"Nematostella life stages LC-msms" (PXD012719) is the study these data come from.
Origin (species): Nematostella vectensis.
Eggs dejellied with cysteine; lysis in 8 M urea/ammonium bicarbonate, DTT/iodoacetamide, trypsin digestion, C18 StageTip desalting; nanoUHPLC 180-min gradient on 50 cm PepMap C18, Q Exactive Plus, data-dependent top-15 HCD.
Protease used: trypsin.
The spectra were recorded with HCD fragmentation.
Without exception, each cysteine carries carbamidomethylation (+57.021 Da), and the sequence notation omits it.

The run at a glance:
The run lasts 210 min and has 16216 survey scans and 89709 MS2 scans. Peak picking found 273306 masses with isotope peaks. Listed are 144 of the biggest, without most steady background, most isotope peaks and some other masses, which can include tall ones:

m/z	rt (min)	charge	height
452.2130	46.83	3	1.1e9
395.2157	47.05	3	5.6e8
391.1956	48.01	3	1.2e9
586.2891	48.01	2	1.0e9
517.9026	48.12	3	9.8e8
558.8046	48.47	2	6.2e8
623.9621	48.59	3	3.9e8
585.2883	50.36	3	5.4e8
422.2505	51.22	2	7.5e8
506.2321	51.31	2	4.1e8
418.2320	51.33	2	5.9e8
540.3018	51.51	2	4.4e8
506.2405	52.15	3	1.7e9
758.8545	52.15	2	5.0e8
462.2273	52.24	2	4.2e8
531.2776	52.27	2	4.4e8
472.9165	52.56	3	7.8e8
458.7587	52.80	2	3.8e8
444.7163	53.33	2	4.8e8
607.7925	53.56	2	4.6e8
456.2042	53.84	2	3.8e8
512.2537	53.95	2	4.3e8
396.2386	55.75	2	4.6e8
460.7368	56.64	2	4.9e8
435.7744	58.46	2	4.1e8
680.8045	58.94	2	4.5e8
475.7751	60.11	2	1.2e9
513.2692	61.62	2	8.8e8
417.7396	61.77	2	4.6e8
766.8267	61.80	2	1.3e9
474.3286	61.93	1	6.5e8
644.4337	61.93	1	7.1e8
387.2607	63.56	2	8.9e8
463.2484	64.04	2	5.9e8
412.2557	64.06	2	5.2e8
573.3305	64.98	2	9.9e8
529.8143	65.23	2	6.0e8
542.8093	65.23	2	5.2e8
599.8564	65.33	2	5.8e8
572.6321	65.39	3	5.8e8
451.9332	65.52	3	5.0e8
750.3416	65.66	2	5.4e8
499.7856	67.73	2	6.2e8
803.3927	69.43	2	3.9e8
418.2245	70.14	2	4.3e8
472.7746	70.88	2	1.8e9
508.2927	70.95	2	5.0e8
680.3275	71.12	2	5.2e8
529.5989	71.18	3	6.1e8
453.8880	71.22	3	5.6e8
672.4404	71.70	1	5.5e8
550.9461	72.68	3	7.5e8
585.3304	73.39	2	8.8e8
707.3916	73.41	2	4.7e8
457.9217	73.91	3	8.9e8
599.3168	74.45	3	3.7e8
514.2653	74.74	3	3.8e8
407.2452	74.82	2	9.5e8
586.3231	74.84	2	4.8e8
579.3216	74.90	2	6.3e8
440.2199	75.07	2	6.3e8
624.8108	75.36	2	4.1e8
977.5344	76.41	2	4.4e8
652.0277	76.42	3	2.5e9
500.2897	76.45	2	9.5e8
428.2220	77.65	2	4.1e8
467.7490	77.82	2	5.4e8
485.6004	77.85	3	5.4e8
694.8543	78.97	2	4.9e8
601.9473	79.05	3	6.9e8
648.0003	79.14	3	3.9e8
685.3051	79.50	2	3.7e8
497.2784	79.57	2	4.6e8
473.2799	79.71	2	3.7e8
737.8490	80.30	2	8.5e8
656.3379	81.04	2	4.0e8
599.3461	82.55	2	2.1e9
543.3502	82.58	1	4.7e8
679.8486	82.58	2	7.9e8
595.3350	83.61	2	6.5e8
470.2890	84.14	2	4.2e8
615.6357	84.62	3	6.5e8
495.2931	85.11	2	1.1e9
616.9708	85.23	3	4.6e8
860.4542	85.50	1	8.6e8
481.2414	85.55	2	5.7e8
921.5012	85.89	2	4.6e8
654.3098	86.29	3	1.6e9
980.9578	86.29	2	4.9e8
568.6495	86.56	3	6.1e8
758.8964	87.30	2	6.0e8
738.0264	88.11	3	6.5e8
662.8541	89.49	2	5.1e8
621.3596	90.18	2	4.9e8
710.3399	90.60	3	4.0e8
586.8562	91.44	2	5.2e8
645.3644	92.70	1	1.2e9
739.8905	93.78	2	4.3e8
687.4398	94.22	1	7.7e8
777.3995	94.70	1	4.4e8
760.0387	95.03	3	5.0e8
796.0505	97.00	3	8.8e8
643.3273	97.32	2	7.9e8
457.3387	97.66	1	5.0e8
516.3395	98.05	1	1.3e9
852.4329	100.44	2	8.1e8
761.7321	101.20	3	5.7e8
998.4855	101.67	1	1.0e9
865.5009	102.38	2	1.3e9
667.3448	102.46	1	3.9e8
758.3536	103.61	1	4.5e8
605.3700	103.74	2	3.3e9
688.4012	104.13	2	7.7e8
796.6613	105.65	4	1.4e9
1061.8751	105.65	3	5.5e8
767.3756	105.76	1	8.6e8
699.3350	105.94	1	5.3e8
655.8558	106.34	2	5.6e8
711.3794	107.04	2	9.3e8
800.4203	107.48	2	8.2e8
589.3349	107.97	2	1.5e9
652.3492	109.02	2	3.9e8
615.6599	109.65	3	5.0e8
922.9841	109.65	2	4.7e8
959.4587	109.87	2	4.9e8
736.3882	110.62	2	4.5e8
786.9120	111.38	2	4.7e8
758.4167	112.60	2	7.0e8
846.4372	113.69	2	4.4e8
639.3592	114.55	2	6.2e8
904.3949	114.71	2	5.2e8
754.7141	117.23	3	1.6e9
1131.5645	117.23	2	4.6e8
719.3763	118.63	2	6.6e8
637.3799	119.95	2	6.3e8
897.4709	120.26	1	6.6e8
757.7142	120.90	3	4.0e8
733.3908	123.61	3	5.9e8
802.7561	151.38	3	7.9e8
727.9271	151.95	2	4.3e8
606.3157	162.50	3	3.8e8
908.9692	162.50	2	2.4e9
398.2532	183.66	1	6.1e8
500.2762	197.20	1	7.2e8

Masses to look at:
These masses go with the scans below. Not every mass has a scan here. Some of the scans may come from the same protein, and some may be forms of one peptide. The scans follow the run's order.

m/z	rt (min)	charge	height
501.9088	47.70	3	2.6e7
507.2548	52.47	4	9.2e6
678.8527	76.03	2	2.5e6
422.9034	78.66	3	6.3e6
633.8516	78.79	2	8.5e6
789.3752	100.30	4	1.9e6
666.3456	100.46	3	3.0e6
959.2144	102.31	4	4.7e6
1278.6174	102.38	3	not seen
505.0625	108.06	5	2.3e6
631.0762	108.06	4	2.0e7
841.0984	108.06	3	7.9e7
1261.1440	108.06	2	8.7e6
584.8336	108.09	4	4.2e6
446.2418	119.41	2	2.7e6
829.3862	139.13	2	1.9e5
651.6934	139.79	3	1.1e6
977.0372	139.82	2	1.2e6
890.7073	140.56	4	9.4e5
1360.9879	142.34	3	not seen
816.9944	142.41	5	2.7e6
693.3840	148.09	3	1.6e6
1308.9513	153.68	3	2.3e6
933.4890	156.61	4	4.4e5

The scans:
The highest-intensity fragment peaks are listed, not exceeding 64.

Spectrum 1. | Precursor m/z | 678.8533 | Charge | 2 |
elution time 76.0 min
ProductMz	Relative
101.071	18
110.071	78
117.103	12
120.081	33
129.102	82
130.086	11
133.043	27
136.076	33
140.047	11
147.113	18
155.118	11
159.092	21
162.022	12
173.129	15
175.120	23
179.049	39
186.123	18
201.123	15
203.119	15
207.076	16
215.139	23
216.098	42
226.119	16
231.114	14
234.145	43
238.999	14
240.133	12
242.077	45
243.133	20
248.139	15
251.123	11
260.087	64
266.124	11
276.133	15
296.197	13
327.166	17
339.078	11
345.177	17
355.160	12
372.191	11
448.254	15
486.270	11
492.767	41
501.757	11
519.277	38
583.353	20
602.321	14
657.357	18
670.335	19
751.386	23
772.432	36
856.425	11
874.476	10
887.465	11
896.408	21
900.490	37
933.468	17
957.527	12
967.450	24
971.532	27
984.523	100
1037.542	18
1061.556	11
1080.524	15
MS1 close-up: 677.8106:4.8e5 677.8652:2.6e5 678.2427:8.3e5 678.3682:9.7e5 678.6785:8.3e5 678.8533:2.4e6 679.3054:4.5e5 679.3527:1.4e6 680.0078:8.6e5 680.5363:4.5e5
Proposed peptides:
* N[+0.9840]GSLPWVRPDSK (high)
Protein: S-adenosylmethionine synthase (NEMVEDRAFT_v1g233095, A7SEP6)
Identified fragments: 984.523 y(8); 129.102 y(1)-H2O; 260.087 b(3); 242.077 b(3)-H2O; 234.145 y(2); 492.767 y(8)(2+); 751.386 internal PWVRPD; 159.092 imm. W; 670.335 prec-NH3(2+); 147.113 y(1); 602.321 y(5); 355.160 b(4)-H2O; 130.086 y(1)-NH3; 887.465 y(7)

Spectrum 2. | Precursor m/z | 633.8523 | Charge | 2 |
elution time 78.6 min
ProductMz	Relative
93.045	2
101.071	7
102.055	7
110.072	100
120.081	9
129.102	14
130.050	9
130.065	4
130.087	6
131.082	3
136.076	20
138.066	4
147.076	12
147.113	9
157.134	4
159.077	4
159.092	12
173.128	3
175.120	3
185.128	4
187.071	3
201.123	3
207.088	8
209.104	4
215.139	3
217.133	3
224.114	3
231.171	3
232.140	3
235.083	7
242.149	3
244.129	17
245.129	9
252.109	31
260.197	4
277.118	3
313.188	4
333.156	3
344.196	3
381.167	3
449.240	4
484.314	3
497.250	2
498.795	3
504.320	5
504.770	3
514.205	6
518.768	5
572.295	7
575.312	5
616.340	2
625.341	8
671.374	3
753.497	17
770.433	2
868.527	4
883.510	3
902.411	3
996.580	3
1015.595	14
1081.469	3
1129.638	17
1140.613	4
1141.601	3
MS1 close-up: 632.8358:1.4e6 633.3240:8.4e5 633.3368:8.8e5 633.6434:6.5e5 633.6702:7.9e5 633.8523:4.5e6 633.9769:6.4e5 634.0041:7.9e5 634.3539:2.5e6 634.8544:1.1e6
Proposed peptides:
* HNFDLRPGVIV (very high)
Protein: S-adenosylmethionine synthase (NEMVEDRAFT_v1g233095, A7SEP6)
Identified fragments: 110.072 imm. H; 252.109 b(2); 753.497 y(7); 1129.638 y(10); 1015.595 y(9); 120.081 imm. F; 625.341 prec-NH3(2+); 235.083 b(2)-NH3; 514.205 b(4); 575.312 b(10)(2+); 518.768 b(9)(2+); 868.527 y(8); 381.167 b(3)-H2O; 224.114 a(2); 484.314 y(5); 231.171 y(2)

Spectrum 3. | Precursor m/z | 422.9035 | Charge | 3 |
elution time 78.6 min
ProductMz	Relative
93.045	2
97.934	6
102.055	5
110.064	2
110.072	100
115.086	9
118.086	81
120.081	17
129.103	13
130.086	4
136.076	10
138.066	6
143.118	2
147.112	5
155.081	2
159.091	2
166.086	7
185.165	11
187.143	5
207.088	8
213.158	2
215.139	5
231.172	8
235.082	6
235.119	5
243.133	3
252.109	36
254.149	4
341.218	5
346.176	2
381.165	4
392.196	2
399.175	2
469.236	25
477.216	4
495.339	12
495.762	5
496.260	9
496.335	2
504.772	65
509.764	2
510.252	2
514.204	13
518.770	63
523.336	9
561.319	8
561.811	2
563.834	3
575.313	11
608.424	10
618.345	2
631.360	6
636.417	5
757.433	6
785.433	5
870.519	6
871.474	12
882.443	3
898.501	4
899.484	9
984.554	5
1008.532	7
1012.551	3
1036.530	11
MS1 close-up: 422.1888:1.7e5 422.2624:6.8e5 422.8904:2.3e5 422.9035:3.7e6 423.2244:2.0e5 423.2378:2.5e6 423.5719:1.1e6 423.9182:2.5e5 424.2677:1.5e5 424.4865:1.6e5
Same neutral mass as scan 2, at another charge and at about the same time. The peaks in common include scan 2's b(2), b(4), b(9)(2+), b(10)(2+) and y(2).
Proposed peptides:
* HNFDLRPGVIV (very high)
Protein: S-adenosylmethionine synthase (NEMVEDRAFT_v1g233095, A7SEP6)
Identified fragments: 110.072 imm. H; 118.086 y(1); 518.770 b(9)(2+); 252.109 b(2); 469.236 b(8)(2+); 120.081 imm. F; 514.204 b(4); 1036.530 b(9); 575.313 b(10)(2+); 231.172 y(2); 1008.532 a(9); 235.082 b(2)-NH3; 381.165 b(3)-H2O; 254.149 internal PGV; 392.196 b(6)(2+); 155.081 internal PG; 399.175 b(3); 510.252 b(9)-NH3(2+); 213.158 y(2)-H2O; 509.764 b(9)-H2O(2+)

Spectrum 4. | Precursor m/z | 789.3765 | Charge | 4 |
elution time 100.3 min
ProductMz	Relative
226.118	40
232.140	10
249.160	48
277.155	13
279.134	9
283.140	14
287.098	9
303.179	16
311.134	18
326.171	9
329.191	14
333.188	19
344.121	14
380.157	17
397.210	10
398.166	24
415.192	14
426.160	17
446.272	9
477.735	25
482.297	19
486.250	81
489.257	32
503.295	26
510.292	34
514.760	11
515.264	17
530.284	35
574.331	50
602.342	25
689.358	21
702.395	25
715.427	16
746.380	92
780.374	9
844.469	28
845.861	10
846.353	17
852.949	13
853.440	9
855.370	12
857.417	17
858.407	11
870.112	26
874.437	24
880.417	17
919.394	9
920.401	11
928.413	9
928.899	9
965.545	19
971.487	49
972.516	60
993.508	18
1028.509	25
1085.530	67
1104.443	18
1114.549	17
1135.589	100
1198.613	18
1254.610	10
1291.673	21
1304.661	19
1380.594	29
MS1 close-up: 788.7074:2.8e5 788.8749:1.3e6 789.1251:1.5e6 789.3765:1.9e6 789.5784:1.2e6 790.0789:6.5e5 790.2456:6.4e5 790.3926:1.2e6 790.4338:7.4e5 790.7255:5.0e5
Proposed peptides:
* YIDNDTVYHMQPSGSFVIGGPQGDAGLTGR at M+2 (very high)
Protein: S-adenosylmethionine synthase (NEMVEDRAFT_v1g233095, A7SEP6)
Identified fragments: 746.380 y(8); 486.250 y(10)(2+); 1085.530 y(12); 574.331 y(6); 971.487 y(10); 249.160 a(2); 226.118 internal QP; 1380.594 b(11); 503.295 y(5); 1028.509 y(11); 477.735 y(10)-NH3(2+); 398.166 internal PQGD; 874.437 y(9); 689.358 y(7); 333.188 y(3); 1198.613 y(13); 515.264 y(11)(2+) M+1; 846.353 b(15)-NH3(2+); 857.417 y(9)-NH3; 283.140 internal GPQ; 277.155 b(2); 514.760 y(11)(2+); 232.140 y(2); 845.861 b(15)-H2O(2+); 446.272 y(4); 919.394 b(16)-H2O(2+)

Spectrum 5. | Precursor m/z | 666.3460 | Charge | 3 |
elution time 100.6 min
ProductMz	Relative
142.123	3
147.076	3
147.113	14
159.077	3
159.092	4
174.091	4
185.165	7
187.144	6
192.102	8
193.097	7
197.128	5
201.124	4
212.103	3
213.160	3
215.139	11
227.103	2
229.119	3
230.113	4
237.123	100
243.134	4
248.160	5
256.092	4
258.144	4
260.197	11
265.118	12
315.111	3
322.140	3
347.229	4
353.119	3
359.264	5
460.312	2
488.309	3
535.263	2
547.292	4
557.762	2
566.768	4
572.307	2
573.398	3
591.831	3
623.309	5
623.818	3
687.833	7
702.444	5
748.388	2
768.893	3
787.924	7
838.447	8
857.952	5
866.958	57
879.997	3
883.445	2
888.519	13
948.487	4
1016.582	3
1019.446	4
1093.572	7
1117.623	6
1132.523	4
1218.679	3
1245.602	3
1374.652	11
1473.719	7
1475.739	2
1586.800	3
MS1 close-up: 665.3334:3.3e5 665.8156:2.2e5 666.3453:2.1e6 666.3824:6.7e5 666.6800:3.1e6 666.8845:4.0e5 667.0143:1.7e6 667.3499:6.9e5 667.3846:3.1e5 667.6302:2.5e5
Proposed peptides:
* TYGTGYRPEEELLEVIK (very high)
Protein: S-adenosylmethionine synthase (NEMVEDRAFT_v1g233095, A7SEP6)
Identified fragments: 237.123 a(2); 866.958 y(15)(2+); 147.113 y(1); 265.118 b(2); 215.139 internal EL-CO; 260.197 y(2); 838.447 y(14)(2+); 787.924 y(13)(2+); 185.165 internal VI-CO; 857.952 y(15)-H2O(2+); 359.264 y(3); 243.134 internal EL; 948.487 y(16)(2+); 201.124 internal EV-CO; 488.309 y(4); 213.160 internal VI; 229.119 internal EV; 322.140 b(3); 159.077 internal GT; 227.103 internal PE

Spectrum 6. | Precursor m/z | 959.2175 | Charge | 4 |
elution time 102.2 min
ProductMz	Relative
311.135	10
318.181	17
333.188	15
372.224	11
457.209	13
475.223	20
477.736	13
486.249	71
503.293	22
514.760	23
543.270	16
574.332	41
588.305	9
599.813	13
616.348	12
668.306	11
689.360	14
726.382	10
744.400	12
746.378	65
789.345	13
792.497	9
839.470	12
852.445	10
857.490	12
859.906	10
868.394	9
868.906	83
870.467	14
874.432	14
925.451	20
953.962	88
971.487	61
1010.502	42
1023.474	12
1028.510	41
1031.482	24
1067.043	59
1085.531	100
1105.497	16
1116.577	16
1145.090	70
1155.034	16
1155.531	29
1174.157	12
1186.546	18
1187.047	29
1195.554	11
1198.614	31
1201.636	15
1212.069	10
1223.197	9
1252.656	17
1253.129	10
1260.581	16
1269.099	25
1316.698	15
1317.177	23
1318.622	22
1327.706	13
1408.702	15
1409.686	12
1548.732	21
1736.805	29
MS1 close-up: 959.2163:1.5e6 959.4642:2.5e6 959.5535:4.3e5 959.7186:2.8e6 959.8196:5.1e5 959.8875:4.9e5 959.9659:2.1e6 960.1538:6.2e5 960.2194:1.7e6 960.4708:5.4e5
Proposed peptides:
* EVVPEKYIDNDTVYHMQPSGSFVIGGPQGDAGLTGR (high)
Protein: S-adenosylmethionine synthase (NEMVEDRAFT_v1g233095, A7SEP6)
Identified fragments: 1085.531 y(12); 486.249 y(10)(2+); 746.378 y(8); 971.487 y(10); 1010.502 y(11)-H2O; 574.332 y(6); 1028.510 y(11); 1198.614 y(13); 1187.047 b(21)-NH3(2+); 1269.099 b(22)(2+); 1031.482 b(17)(2+); 514.760 y(11)(2+); 503.293 y(5); 1318.622 b(23)(2+); 1186.546 b(21)-H2O(2+); 1260.581 b(22)-NH3(2+); 543.270 y(12)(2+); 333.188 y(3); 874.432 y(9); 689.360 y(7); 599.813 y(13)(2+); 477.736 y(10)-NH3(2+); 1195.554 b(21)(2+)

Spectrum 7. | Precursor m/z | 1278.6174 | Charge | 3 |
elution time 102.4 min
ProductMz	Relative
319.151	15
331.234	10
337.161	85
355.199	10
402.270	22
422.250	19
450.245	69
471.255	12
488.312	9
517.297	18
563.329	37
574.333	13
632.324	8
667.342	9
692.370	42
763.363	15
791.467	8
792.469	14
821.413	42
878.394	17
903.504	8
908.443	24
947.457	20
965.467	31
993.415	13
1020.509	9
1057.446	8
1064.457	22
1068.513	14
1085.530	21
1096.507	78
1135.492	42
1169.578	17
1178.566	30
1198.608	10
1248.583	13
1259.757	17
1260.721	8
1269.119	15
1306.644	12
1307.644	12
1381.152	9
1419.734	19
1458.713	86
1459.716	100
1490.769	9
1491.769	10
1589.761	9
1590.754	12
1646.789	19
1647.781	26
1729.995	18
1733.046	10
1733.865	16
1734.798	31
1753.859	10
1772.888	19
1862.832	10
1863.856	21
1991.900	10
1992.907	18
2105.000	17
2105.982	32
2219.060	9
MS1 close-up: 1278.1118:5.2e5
Same neutral mass as scan 6, at another charge and at about the same time. Shared peaks include that scan's y(6), y(12) and y(13).
Proposed peptides:
* EVVPEKYIDNDTVYHMQPSGSFVIGGPQGDAGLTGR (low)
Protein: S-adenosylmethionine synthase (NEMVEDRAFT_v1g233095, A7SEP6), if the peptide is right
Identified fragments: 1647.781 b(14)-H2O; 1085.530 y(12); 1772.888 y(19); 1169.578 b(10)-H2O; 1068.513 y(12)-NH3; 574.333 y(6); 471.255 b(8)-NH3(2+); 1198.608 y(13); 1753.859 y(33)(2+); 1381.152 y(27)(2+)

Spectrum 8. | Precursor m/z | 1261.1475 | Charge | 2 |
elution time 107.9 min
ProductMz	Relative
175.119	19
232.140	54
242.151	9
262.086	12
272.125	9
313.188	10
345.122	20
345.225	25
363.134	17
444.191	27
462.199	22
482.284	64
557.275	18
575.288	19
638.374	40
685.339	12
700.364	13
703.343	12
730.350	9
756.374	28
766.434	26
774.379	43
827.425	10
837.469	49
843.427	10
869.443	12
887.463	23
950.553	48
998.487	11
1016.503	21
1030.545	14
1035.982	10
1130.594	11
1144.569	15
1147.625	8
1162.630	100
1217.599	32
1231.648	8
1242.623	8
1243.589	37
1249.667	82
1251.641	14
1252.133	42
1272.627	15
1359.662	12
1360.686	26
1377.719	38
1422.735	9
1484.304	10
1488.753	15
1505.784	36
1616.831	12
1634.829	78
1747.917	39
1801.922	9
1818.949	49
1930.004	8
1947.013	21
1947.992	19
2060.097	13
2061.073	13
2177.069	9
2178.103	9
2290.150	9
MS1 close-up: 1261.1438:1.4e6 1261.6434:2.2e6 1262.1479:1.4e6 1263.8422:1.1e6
Proposed peptides:
* TCTVLQAIEQQSPDIAQGVHIGR (very high)
Protein: S-adenosylmethionine synthase (NEMVEDRAFT_v1g233095, A7SEP6)
Identified fragments: 1162.630 y(11); 1249.667 y(12); 1634.829 y(15); 482.284 y(4); 232.140 y(2); 837.469 y(8); 1818.949 y(17); 950.553 y(9); 774.379 b(7); 1252.133 prec-H2O(2+); 638.374 y(6); 1747.917 y(16); 1377.719 y(13); 1505.784 y(14); 756.374 b(7)-H2O; 444.191 b(4)-H2O; 1360.686 y(13)-NH3; 766.434 y(7); 345.225 y(3); 887.463 b(8); 462.199 b(4); 1947.013 y(18); 1016.503 b(9); 345.122 b(3)-H2O; 575.288 b(5); 175.119 y(1); 557.275 b(5)-H2O; 363.134 b(3); 1488.753 y(14)-NH3; 1144.569 b(10); 1272.627 b(11); 1030.545 y(19)(2+); 2060.097 y(19); 1359.662 b(12); 703.343 b(6); 262.086 b(2); 685.339 b(6)-H2O; 1616.831 y(15)-H2O; 998.487 b(9)-H2O; 313.188 internal LQA; 2177.069 b(20); 1801.922 y(17)-NH3; 242.151 internal LQ; 2290.150 b(21); 1231.648 y(12)-H2O

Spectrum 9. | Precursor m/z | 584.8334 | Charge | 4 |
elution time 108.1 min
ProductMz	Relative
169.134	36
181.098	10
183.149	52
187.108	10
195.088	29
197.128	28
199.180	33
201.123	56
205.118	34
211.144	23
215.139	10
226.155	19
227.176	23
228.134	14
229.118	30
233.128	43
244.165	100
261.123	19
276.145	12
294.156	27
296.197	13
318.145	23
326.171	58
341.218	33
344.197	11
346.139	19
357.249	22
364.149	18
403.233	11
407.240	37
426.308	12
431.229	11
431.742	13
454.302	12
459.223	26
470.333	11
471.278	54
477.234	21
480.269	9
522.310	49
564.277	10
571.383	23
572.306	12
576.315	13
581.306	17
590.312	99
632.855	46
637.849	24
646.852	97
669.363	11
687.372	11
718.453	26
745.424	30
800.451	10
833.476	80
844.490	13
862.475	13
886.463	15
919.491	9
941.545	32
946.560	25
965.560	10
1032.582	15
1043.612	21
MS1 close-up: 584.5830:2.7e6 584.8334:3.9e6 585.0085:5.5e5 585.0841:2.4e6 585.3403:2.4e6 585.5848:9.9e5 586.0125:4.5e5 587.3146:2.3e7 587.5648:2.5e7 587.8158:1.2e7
Proposed peptides: no reliable match

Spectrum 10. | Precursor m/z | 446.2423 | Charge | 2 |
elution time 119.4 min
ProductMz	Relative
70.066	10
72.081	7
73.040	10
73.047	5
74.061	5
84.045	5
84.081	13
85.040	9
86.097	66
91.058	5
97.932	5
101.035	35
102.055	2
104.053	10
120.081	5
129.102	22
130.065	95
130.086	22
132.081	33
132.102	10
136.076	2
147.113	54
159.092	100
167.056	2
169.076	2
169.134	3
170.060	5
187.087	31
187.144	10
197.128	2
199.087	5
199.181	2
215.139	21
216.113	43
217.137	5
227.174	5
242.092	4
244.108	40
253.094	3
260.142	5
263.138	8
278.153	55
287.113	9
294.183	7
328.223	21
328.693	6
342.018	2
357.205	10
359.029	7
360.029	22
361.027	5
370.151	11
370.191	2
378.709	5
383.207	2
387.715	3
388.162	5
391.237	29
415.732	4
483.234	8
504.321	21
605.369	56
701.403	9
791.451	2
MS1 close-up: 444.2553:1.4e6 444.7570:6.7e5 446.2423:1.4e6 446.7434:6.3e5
Proposed peptides:
* CINILMK (moderate)
Protein: Dynein heavy chain 5, axonemal (NEMVEDRAFT_v1g165696, A7S2L5), if the peptide is right
Identified fragments: 86.097 imm. L/I; 278.153 y(2); 147.113 y(1); 391.237 y(3); 130.086 y(1)-NH3; 129.102 y(1)-H2O; 504.321 y(4); 84.081 imm. K-NH3; 370.151 b(3)-H2O; 104.053 imm. M; 483.234 b(4)-H2O; 388.162 b(3); 260.142 y(2)-H2O

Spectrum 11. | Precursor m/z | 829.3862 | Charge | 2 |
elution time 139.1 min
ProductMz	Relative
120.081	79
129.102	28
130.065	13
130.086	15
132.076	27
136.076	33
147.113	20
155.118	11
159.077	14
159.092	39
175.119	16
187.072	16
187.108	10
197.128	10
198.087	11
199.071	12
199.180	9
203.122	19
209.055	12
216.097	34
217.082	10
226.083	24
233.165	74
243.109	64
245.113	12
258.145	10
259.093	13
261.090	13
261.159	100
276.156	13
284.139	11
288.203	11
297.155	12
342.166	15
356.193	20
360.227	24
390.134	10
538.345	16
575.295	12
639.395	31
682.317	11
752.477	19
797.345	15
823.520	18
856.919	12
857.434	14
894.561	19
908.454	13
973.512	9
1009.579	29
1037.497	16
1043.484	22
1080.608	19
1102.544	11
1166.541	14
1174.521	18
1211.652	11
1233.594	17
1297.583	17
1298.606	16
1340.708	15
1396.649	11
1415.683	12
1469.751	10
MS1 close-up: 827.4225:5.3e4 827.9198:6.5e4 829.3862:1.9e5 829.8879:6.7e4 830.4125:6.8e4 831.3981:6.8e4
Proposed peptides:
* NQLQMFVDSWFDK (very high)
Protein: Dynein heavy chain 5, axonemal (NEMVEDRAFT_v1g165696, A7S2L5)
Identified fragments: 120.081 imm. F; 243.109 b(2); 159.092 imm. W; 129.102 y(1)-H2O; 226.083 b(2)-NH3; 1043.484 y(8); 147.113 y(1); 356.193 b(3); 1174.521 y(9); 797.345 y(6); 130.086 y(1)-NH3; 245.113 y(2)-NH3; 1415.683 y(11); 682.317 y(5); 1396.649 b(11)
Likely co-fragmented peptide: VSQSEDQGWEEMADAAITHLLR [z=3] - 175.119 y(1); 187.108 b(2); 288.203 y(2); 538.345 y(4); 639.395 y(5); 752.477 y(6); 823.520 y(7); 1009.579 y(9); 1211.652 y(11); 1469.751 y(13)

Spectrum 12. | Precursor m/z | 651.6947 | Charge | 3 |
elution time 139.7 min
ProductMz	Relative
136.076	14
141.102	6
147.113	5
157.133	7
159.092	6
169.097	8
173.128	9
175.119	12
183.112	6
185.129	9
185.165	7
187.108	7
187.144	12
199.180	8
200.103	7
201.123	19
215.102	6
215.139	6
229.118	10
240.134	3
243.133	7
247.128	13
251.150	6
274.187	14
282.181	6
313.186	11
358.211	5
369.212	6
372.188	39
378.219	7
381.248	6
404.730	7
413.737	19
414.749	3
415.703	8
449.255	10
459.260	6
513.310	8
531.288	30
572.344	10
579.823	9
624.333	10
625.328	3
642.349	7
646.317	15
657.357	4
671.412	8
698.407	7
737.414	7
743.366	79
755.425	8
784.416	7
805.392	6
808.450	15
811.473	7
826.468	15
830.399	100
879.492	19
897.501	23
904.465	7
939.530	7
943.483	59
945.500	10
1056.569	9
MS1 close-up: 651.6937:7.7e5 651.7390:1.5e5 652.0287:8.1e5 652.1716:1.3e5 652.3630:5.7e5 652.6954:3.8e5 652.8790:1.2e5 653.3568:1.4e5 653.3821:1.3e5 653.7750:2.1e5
Proposed peptides:
* QALIESLAAILSPDQEVR (very high)
Protein: Importin N-terminal domain-containing protein (NEMVEDRAFT_v1g143011, A7T2E1)
Identified fragments: 830.399 y(7); 743.366 y(6); 943.483 y(8); 372.188 y(6)(2+); 531.288 y(4); 897.501 b(9); 201.123 internal SL; 879.492 b(9)-H2O; 826.468 b(8); 646.317 y(5); 808.450 b(8)-H2O; 274.187 y(2); 175.119 y(1); 313.186 b(3); 229.118 internal EV; 624.333 b(6)-H2O; 173.128 internal SL-CO; 185.129 internal AL; 1056.569 y(9); 755.425 b(7); 415.703 y(7)(2+); 642.349 b(6); 157.133 internal AL-CO; 200.103 b(2); 737.414 b(7)-H2O; 243.133 internal IE; 215.139 internal IE-CO; 183.112 internal SL-H2O

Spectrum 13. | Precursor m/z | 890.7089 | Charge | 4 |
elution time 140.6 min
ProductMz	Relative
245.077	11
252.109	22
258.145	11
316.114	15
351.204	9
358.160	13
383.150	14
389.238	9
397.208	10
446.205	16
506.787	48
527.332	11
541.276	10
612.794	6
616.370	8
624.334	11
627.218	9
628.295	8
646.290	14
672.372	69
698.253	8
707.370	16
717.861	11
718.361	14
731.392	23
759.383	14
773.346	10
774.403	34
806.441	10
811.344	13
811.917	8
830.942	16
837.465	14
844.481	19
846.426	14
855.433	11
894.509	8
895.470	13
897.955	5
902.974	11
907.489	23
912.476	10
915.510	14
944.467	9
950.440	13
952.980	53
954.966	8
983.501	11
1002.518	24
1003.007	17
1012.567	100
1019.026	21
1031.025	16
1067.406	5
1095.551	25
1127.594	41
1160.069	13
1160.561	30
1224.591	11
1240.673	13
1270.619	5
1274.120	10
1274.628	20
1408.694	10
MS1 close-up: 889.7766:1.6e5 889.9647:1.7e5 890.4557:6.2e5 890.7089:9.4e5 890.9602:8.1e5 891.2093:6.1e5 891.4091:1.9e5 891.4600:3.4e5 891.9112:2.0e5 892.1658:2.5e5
Proposed peptides:
* NHMEDALSLGRPLIIEDVGEELDPALDNILEK at M+1 (very high)
Protein: Dynein heavy chain 5, axonemal (NEMVEDRAFT_v1g165696, A7S2L5)
Identified fragments: 1012.567 y(9); 952.980 b(17)(2+); 506.787 y(9)(2+); 1127.594 y(10); 774.403 b(14)(2+); 1160.561 b(21)(2+) M+1; 1095.551 b(20)(2+); 1002.518 b(18)(2+); 731.392 y(6); 252.109 b(2); 1274.628 b(23)(2+) M+1; 844.481 y(7); 830.942 b(15)(2+); 1031.025 b(19)(2+); 316.114 internal EDA; 383.150 b(3); 915.510 y(8); 718.361 b(13)(2+) M+1; 1160.069 b(21)(2+); 1240.673 y(11); 358.160 internal IED; 811.344 b(7); 895.470 b(16)(2+); 717.861 b(13)(2+); 1224.591 b(11); 624.334 internal PALDNI; 245.077 internal ED; 258.145 y(2)-H2O; 1274.120 b(23)(2+); 397.208 internal LDPA; 627.218 b(5); 944.467 b(17)-NH3(2+); 389.238 y(3); 698.253 b(6); 616.370 y(5); 612.794 b(11)(2+)

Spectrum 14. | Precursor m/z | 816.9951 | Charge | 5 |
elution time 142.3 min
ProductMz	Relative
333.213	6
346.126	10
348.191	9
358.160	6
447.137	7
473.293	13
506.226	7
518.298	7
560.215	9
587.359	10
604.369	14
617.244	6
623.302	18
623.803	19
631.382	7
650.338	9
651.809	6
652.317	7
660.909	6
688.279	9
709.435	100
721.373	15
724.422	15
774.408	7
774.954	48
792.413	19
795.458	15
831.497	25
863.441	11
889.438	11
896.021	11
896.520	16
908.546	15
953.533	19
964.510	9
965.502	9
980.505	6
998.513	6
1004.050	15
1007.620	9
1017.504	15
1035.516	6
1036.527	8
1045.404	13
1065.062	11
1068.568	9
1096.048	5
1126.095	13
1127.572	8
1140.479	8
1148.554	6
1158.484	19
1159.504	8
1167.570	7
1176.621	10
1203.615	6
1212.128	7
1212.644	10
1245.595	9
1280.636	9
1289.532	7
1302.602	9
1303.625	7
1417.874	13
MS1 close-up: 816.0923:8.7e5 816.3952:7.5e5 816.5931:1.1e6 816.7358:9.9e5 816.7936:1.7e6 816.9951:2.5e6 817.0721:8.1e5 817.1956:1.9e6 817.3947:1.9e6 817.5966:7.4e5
Proposed peptides:
* SDEDLGAGDQGLMFGYATDETDELMPLTVVLAHGLNKR at M+2 (very high)
Protein: S-adenosylmethionine synthase (NEMVEDRAFT_v1g233095, A7SEP6)
Identified fragments: 709.435 y(13)(2+); 774.954 y(14)(2+); 831.497 y(15)(2+); 1158.484 b(12); 953.533 y(17)(2+); 896.520 y(16)(2+) M+1; 1004.050 y(18)(2+); 908.546 y(8); 724.422 y(6); 795.458 y(7); 604.369 y(11)(2+); 473.293 y(13)(3+); 1126.095 y(20)(2+); 1417.874 y(13); 1045.404 b(11); 896.021 y(16)(2+); 587.359 y(5); 1176.621 y(21)(2+); 346.126 internal TDE; 560.215 b(5); 1007.620 y(9); 688.279 b(7); 1068.568 y(19)(2+); 1140.479 b(12)-H2O; 1212.128 y(22)(2+); 447.137 b(4); 1289.532 b(13); 617.244 b(6); 1203.615 y(22)-NH3(2+); 358.160 internal EDL; 660.909 y(12)(2+)

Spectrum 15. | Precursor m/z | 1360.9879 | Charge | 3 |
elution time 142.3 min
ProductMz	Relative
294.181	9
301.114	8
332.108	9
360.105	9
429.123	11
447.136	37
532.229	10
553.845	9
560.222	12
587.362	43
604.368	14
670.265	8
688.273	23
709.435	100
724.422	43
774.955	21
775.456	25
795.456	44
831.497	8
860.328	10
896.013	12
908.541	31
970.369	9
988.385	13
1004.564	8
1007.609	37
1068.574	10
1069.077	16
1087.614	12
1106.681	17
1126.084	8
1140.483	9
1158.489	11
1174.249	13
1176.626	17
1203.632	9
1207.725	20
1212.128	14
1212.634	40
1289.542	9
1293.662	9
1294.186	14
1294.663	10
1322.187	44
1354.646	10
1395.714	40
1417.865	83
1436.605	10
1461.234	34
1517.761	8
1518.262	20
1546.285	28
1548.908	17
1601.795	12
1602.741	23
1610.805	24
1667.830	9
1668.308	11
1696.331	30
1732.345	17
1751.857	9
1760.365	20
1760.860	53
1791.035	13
Proposed peptides:
* SDEDLGAGDQGLMFGYATDETDELMPLTVVLAHGLNKR at M+2 (very high)
Protein: S-adenosylmethionine synthase (NEMVEDRAFT_v1g233095, A7SEP6)
Identified fragments: 709.435 y(13)(2+); 1417.865 y(13); 1760.860 y(33)(2+) M+1; 1322.187 y(24)(2+); 795.456 y(7); 587.362 y(5); 724.422 y(6); 1212.634 y(22)(2+) M+1; 1395.714 y(25)(2+); 447.136 b(4); 1007.609 y(9); 1461.234 y(26)(2+); 908.541 y(8); 1696.331 y(31)(2+); 1546.285 y(28)(2+); 775.456 y(14)(2+) M+1; 688.273 b(7); 774.955 y(14)(2+); 1207.725 y(11); 1760.365 y(33)(2+); 1518.262 y(27)(2+) M+1; 1106.681 y(10); 1548.908 y(14); 1176.626 y(21)(2+); 1069.077 y(19)(2+) M+1; 1212.128 y(22)(2+); 604.368 y(11)(2+); 988.385 b(10); 1791.035 y(16); 1601.795 y(29)-NH3(2+); 560.222 b(5); 896.013 y(16)(2+); 1158.489 b(12); 429.123 b(4)-H2O; 1354.646 prec-NH3(3+); 1068.574 y(19)(2+); 1436.605 b(14); 860.328 b(9); 360.105 internal DED; 970.369 b(10)-H2O; 1751.857 y(33)-NH3(2+); 1293.662 y(23)(2+); 1203.632 y(22)-NH3(2+); 332.108 b(3); 553.845 y(10)(2+); 1289.542 b(13); 1667.830 y(30)(2+); 1140.483 b(12)-H2O; 294.181 y(5)(2+); 831.497 y(15)(2+); 670.265 b(7)-H2O; 1126.084 y(20)(2+); 301.114 internal GDQ; 1517.761 y(27)(2+)

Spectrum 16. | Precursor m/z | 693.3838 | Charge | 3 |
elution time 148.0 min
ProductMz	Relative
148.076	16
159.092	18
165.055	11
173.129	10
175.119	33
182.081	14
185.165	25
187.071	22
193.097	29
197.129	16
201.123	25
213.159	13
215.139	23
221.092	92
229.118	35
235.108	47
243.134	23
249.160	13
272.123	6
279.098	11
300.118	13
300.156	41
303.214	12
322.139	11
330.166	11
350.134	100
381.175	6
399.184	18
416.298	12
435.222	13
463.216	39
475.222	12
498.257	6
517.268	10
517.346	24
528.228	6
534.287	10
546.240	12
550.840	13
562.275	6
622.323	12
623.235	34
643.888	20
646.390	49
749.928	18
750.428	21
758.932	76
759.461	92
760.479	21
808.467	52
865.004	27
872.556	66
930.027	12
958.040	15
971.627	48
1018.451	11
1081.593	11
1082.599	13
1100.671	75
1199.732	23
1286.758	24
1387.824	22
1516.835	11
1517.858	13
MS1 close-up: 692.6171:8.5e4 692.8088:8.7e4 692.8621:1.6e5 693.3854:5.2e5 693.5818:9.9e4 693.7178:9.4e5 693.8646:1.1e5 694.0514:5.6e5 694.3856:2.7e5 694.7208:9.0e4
Proposed peptides:
* YGELVETSVEVLLETLKR (very high)
Protein: Dynein heavy chain 5, axonemal (NEMVEDRAFT_v1g165696, A7S2L5)
Identified fragments: 350.134 b(3); 221.092 b(2); 758.932 y(13)(2+); 1100.671 y(9); 872.556 y(7); 808.467 y(14)(2+); 646.390 y(5); 971.627 y(8); 300.156 internal GEL; 463.216 b(4); 229.118 internal VE; 175.119 y(1); 193.097 a(2); 865.004 y(15)(2+); 201.123 internal VE-CO; 185.165 internal LV-CO; 517.346 y(4); 1286.758 y(11); 1199.732 y(10); 243.134 internal EL; 215.139 internal TL; 1387.824 y(12); 187.071 internal GE; 750.428 y(13)-NH3(2+); 643.888 y(11)(2+); 749.928 y(13)-H2O(2+); 197.129 internal TL-H2O; 958.040 y(17)(2+); 213.159 internal LV; 435.222 a(4); 550.840 y(9)(2+); 416.298 y(3); 303.214 y(2); 322.139 a(3); 330.166 internal VET

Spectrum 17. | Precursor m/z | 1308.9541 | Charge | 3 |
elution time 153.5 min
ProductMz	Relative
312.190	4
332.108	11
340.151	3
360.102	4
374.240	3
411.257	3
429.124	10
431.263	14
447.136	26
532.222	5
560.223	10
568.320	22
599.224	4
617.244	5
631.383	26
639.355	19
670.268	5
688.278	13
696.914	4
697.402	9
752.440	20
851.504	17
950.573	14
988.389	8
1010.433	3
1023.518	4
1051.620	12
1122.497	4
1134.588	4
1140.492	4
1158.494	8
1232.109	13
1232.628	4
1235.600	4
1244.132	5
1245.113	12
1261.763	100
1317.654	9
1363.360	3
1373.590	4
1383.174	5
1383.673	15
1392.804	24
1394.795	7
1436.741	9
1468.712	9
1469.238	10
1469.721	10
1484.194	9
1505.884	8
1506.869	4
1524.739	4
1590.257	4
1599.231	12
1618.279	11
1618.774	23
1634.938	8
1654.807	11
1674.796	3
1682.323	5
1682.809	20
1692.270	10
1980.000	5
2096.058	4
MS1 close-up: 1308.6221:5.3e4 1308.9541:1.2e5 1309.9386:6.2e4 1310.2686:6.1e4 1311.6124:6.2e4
Proposed peptides:
* SDEDLGAGDQGLMFGYATDETDELMPLTVVLAHGLNK at M+2 (very high)
Protein: S-adenosylmethionine synthase (NEMVEDRAFT_v1g233095, A7SEP6)
Identified fragments: 1261.763 y(12); 447.136 b(4); 631.383 y(12)(2+); 1392.804 y(13); 1618.774 y(30)(2+) M+1; 568.320 y(5); 752.440 y(7); 639.355 y(6); 851.504 y(8); 1383.673 y(25)(2+) M+1; 431.263 y(4); 950.573 y(9); 688.278 b(7); 1051.620 y(10); 1618.279 y(30)(2+); 332.108 b(3); 560.223 b(5); 429.124 b(4)-H2O; 1317.654 y(24)(2+); 1158.494 b(12); 1634.938 y(15); 1505.884 y(14); 988.389 b(10); 1682.323 y(32)(2+); 1383.174 y(25)(2+); 670.268 b(7)-H2O; 617.244 b(6); 532.222 a(5); 1244.132 y(23)(2+); 599.224 b(6)-H2O; 360.102 internal DED; 696.914 y(13)(2+); 312.190 internal PLT; 1140.492 b(12)-H2O; 1235.600 y(23)-NH3(2+); 374.240 y(3); 411.257 internal PLTV

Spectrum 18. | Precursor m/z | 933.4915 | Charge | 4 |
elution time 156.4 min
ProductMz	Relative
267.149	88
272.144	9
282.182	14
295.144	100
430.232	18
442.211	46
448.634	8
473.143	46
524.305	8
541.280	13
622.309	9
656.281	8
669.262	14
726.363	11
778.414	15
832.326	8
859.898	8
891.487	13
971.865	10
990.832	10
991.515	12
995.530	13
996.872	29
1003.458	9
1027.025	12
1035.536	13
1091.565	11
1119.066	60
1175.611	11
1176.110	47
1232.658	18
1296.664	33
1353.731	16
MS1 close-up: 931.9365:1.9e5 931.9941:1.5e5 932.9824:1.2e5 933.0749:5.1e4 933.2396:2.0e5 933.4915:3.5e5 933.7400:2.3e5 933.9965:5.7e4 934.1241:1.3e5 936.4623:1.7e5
Proposed peptides:
* FFFVSDPALLEILGQASDSHTIQAHLLGVFDNVK at M+2 (high)
Protein: Dynein heavy chain 5, axonemal (NEMVEDRAFT_v1g165696, A7S2L5)
Identified fragments: 295.144 b(2); 267.149 a(2); 1119.066 y(21)(2+); 1176.110 y(22)(2+) M+1; 442.211 b(3); 1296.664 y(24)(2+); 778.414 y(7); 282.182 internal PAL; 891.487 y(8); 541.280 b(4); 1175.611 y(22)(2+); 622.309 y(5); 524.305 internal PALLE

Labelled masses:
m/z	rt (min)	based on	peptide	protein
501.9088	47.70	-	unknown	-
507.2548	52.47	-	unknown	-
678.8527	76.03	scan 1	N[+0.9840]GSLPWVRPDSK	S-adenosylmethionine synthase (A7SEP6)
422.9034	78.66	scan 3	HNFDLRPGVIV	S-adenosylmethionine synthase (A7SEP6)
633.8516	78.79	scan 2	HNFDLRPGVIV	S-adenosylmethionine synthase (A7SEP6)
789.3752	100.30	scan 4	YIDNDTVYHMQPSGSFVIGGPQGDAGLTGR at M+2	S-adenosylmethionine synthase (A7SEP6)
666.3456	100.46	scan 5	TYGTGYRPEEELLEVIK	S-adenosylmethionine synthase (A7SEP6)
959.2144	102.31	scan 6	EVVPEKYIDNDTVYHMQPSGSFVIGGPQGDAGLTGR	S-adenosylmethionine synthase (A7SEP6)
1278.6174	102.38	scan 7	EVVPEKYIDNDTVYHMQPSGSFVIGGPQGDAGLTGR (uncertain)	S-adenosylmethionine synthase (A7SEP6), if the peptide is right
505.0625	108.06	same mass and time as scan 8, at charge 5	TCTVLQAIEQQSPDIAQGVHIGR	S-adenosylmethionine synthase (A7SEP6)
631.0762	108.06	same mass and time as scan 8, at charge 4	TCTVLQAIEQQSPDIAQGVHIGR	S-adenosylmethionine synthase (A7SEP6)
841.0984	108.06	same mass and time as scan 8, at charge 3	TCTVLQAIEQQSPDIAQGVHIGR	S-adenosylmethionine synthase (A7SEP6)
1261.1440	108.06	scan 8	TCTVLQAIEQQSPDIAQGVHIGR	S-adenosylmethionine synthase (A7SEP6)
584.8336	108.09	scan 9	unknown	-
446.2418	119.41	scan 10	CINILMK (uncertain)	Dynein heavy chain 5, axonemal (A7S2L5), if the peptide is right
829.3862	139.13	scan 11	NQLQMFVDSWFDK	Dynein heavy chain 5, axonemal (A7S2L5)
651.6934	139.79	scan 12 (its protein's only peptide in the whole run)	QALIESLAAILSPDQEVR	Importin N-terminal domain-containing protein (A7T2E1) (rests on one peptide)
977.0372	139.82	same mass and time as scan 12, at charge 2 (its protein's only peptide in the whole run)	QALIESLAAILSPDQEVR	Importin N-terminal domain-containing protein (A7T2E1) (rests on one peptide)
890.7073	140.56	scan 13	NHMEDALSLGRPLIIEDVGEELDPALDNILEK at M+1	Dynein heavy chain 5, axonemal (A7S2L5)
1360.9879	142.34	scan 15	SDEDLGAGDQGLMFGYATDETDELMPLTVVLAHGLNKR at M+2	S-adenosylmethionine synthase (A7SEP6)
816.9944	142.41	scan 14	SDEDLGAGDQGLMFGYATDETDELMPLTVVLAHGLNKR at M+2	S-adenosylmethionine synthase (A7SEP6)
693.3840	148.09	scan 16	YGELVETSVEVLLETLKR	Dynein heavy chain 5, axonemal (A7S2L5)
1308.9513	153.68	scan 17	SDEDLGAGDQGLMFGYATDETDELMPLTVVLAHGLNK at M+2	S-adenosylmethionine synthase (A7SEP6)
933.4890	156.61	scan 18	FFFVSDPALLEILGQASDSHTIQAHLLGVFDNVK at M+2	Dynein heavy chain 5, axonemal (A7S2L5)

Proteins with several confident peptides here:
- Scans 1, 2, 3, 4, 5, 6, 8, 14, 15 and 17: 8 peptides of S-adenosylmethionine synthase (NEMVEDRAFT_v1g233095, A7SEP6). These scans cover residues 96-156, 163-174, 222-257 and 327-354 of its 406 residues. Scan 7 may belong here too.
- Scans 11, 13, 16 and 18: 4 peptides of Dynein heavy chain 5, axonemal (NEMVEDRAFT_v1g165696, A7S2L5). These scans cover residues 523-535, 873-890, 1677-1710 and 3591-3622 of its 3923 residues. Scan 10 may belong here too.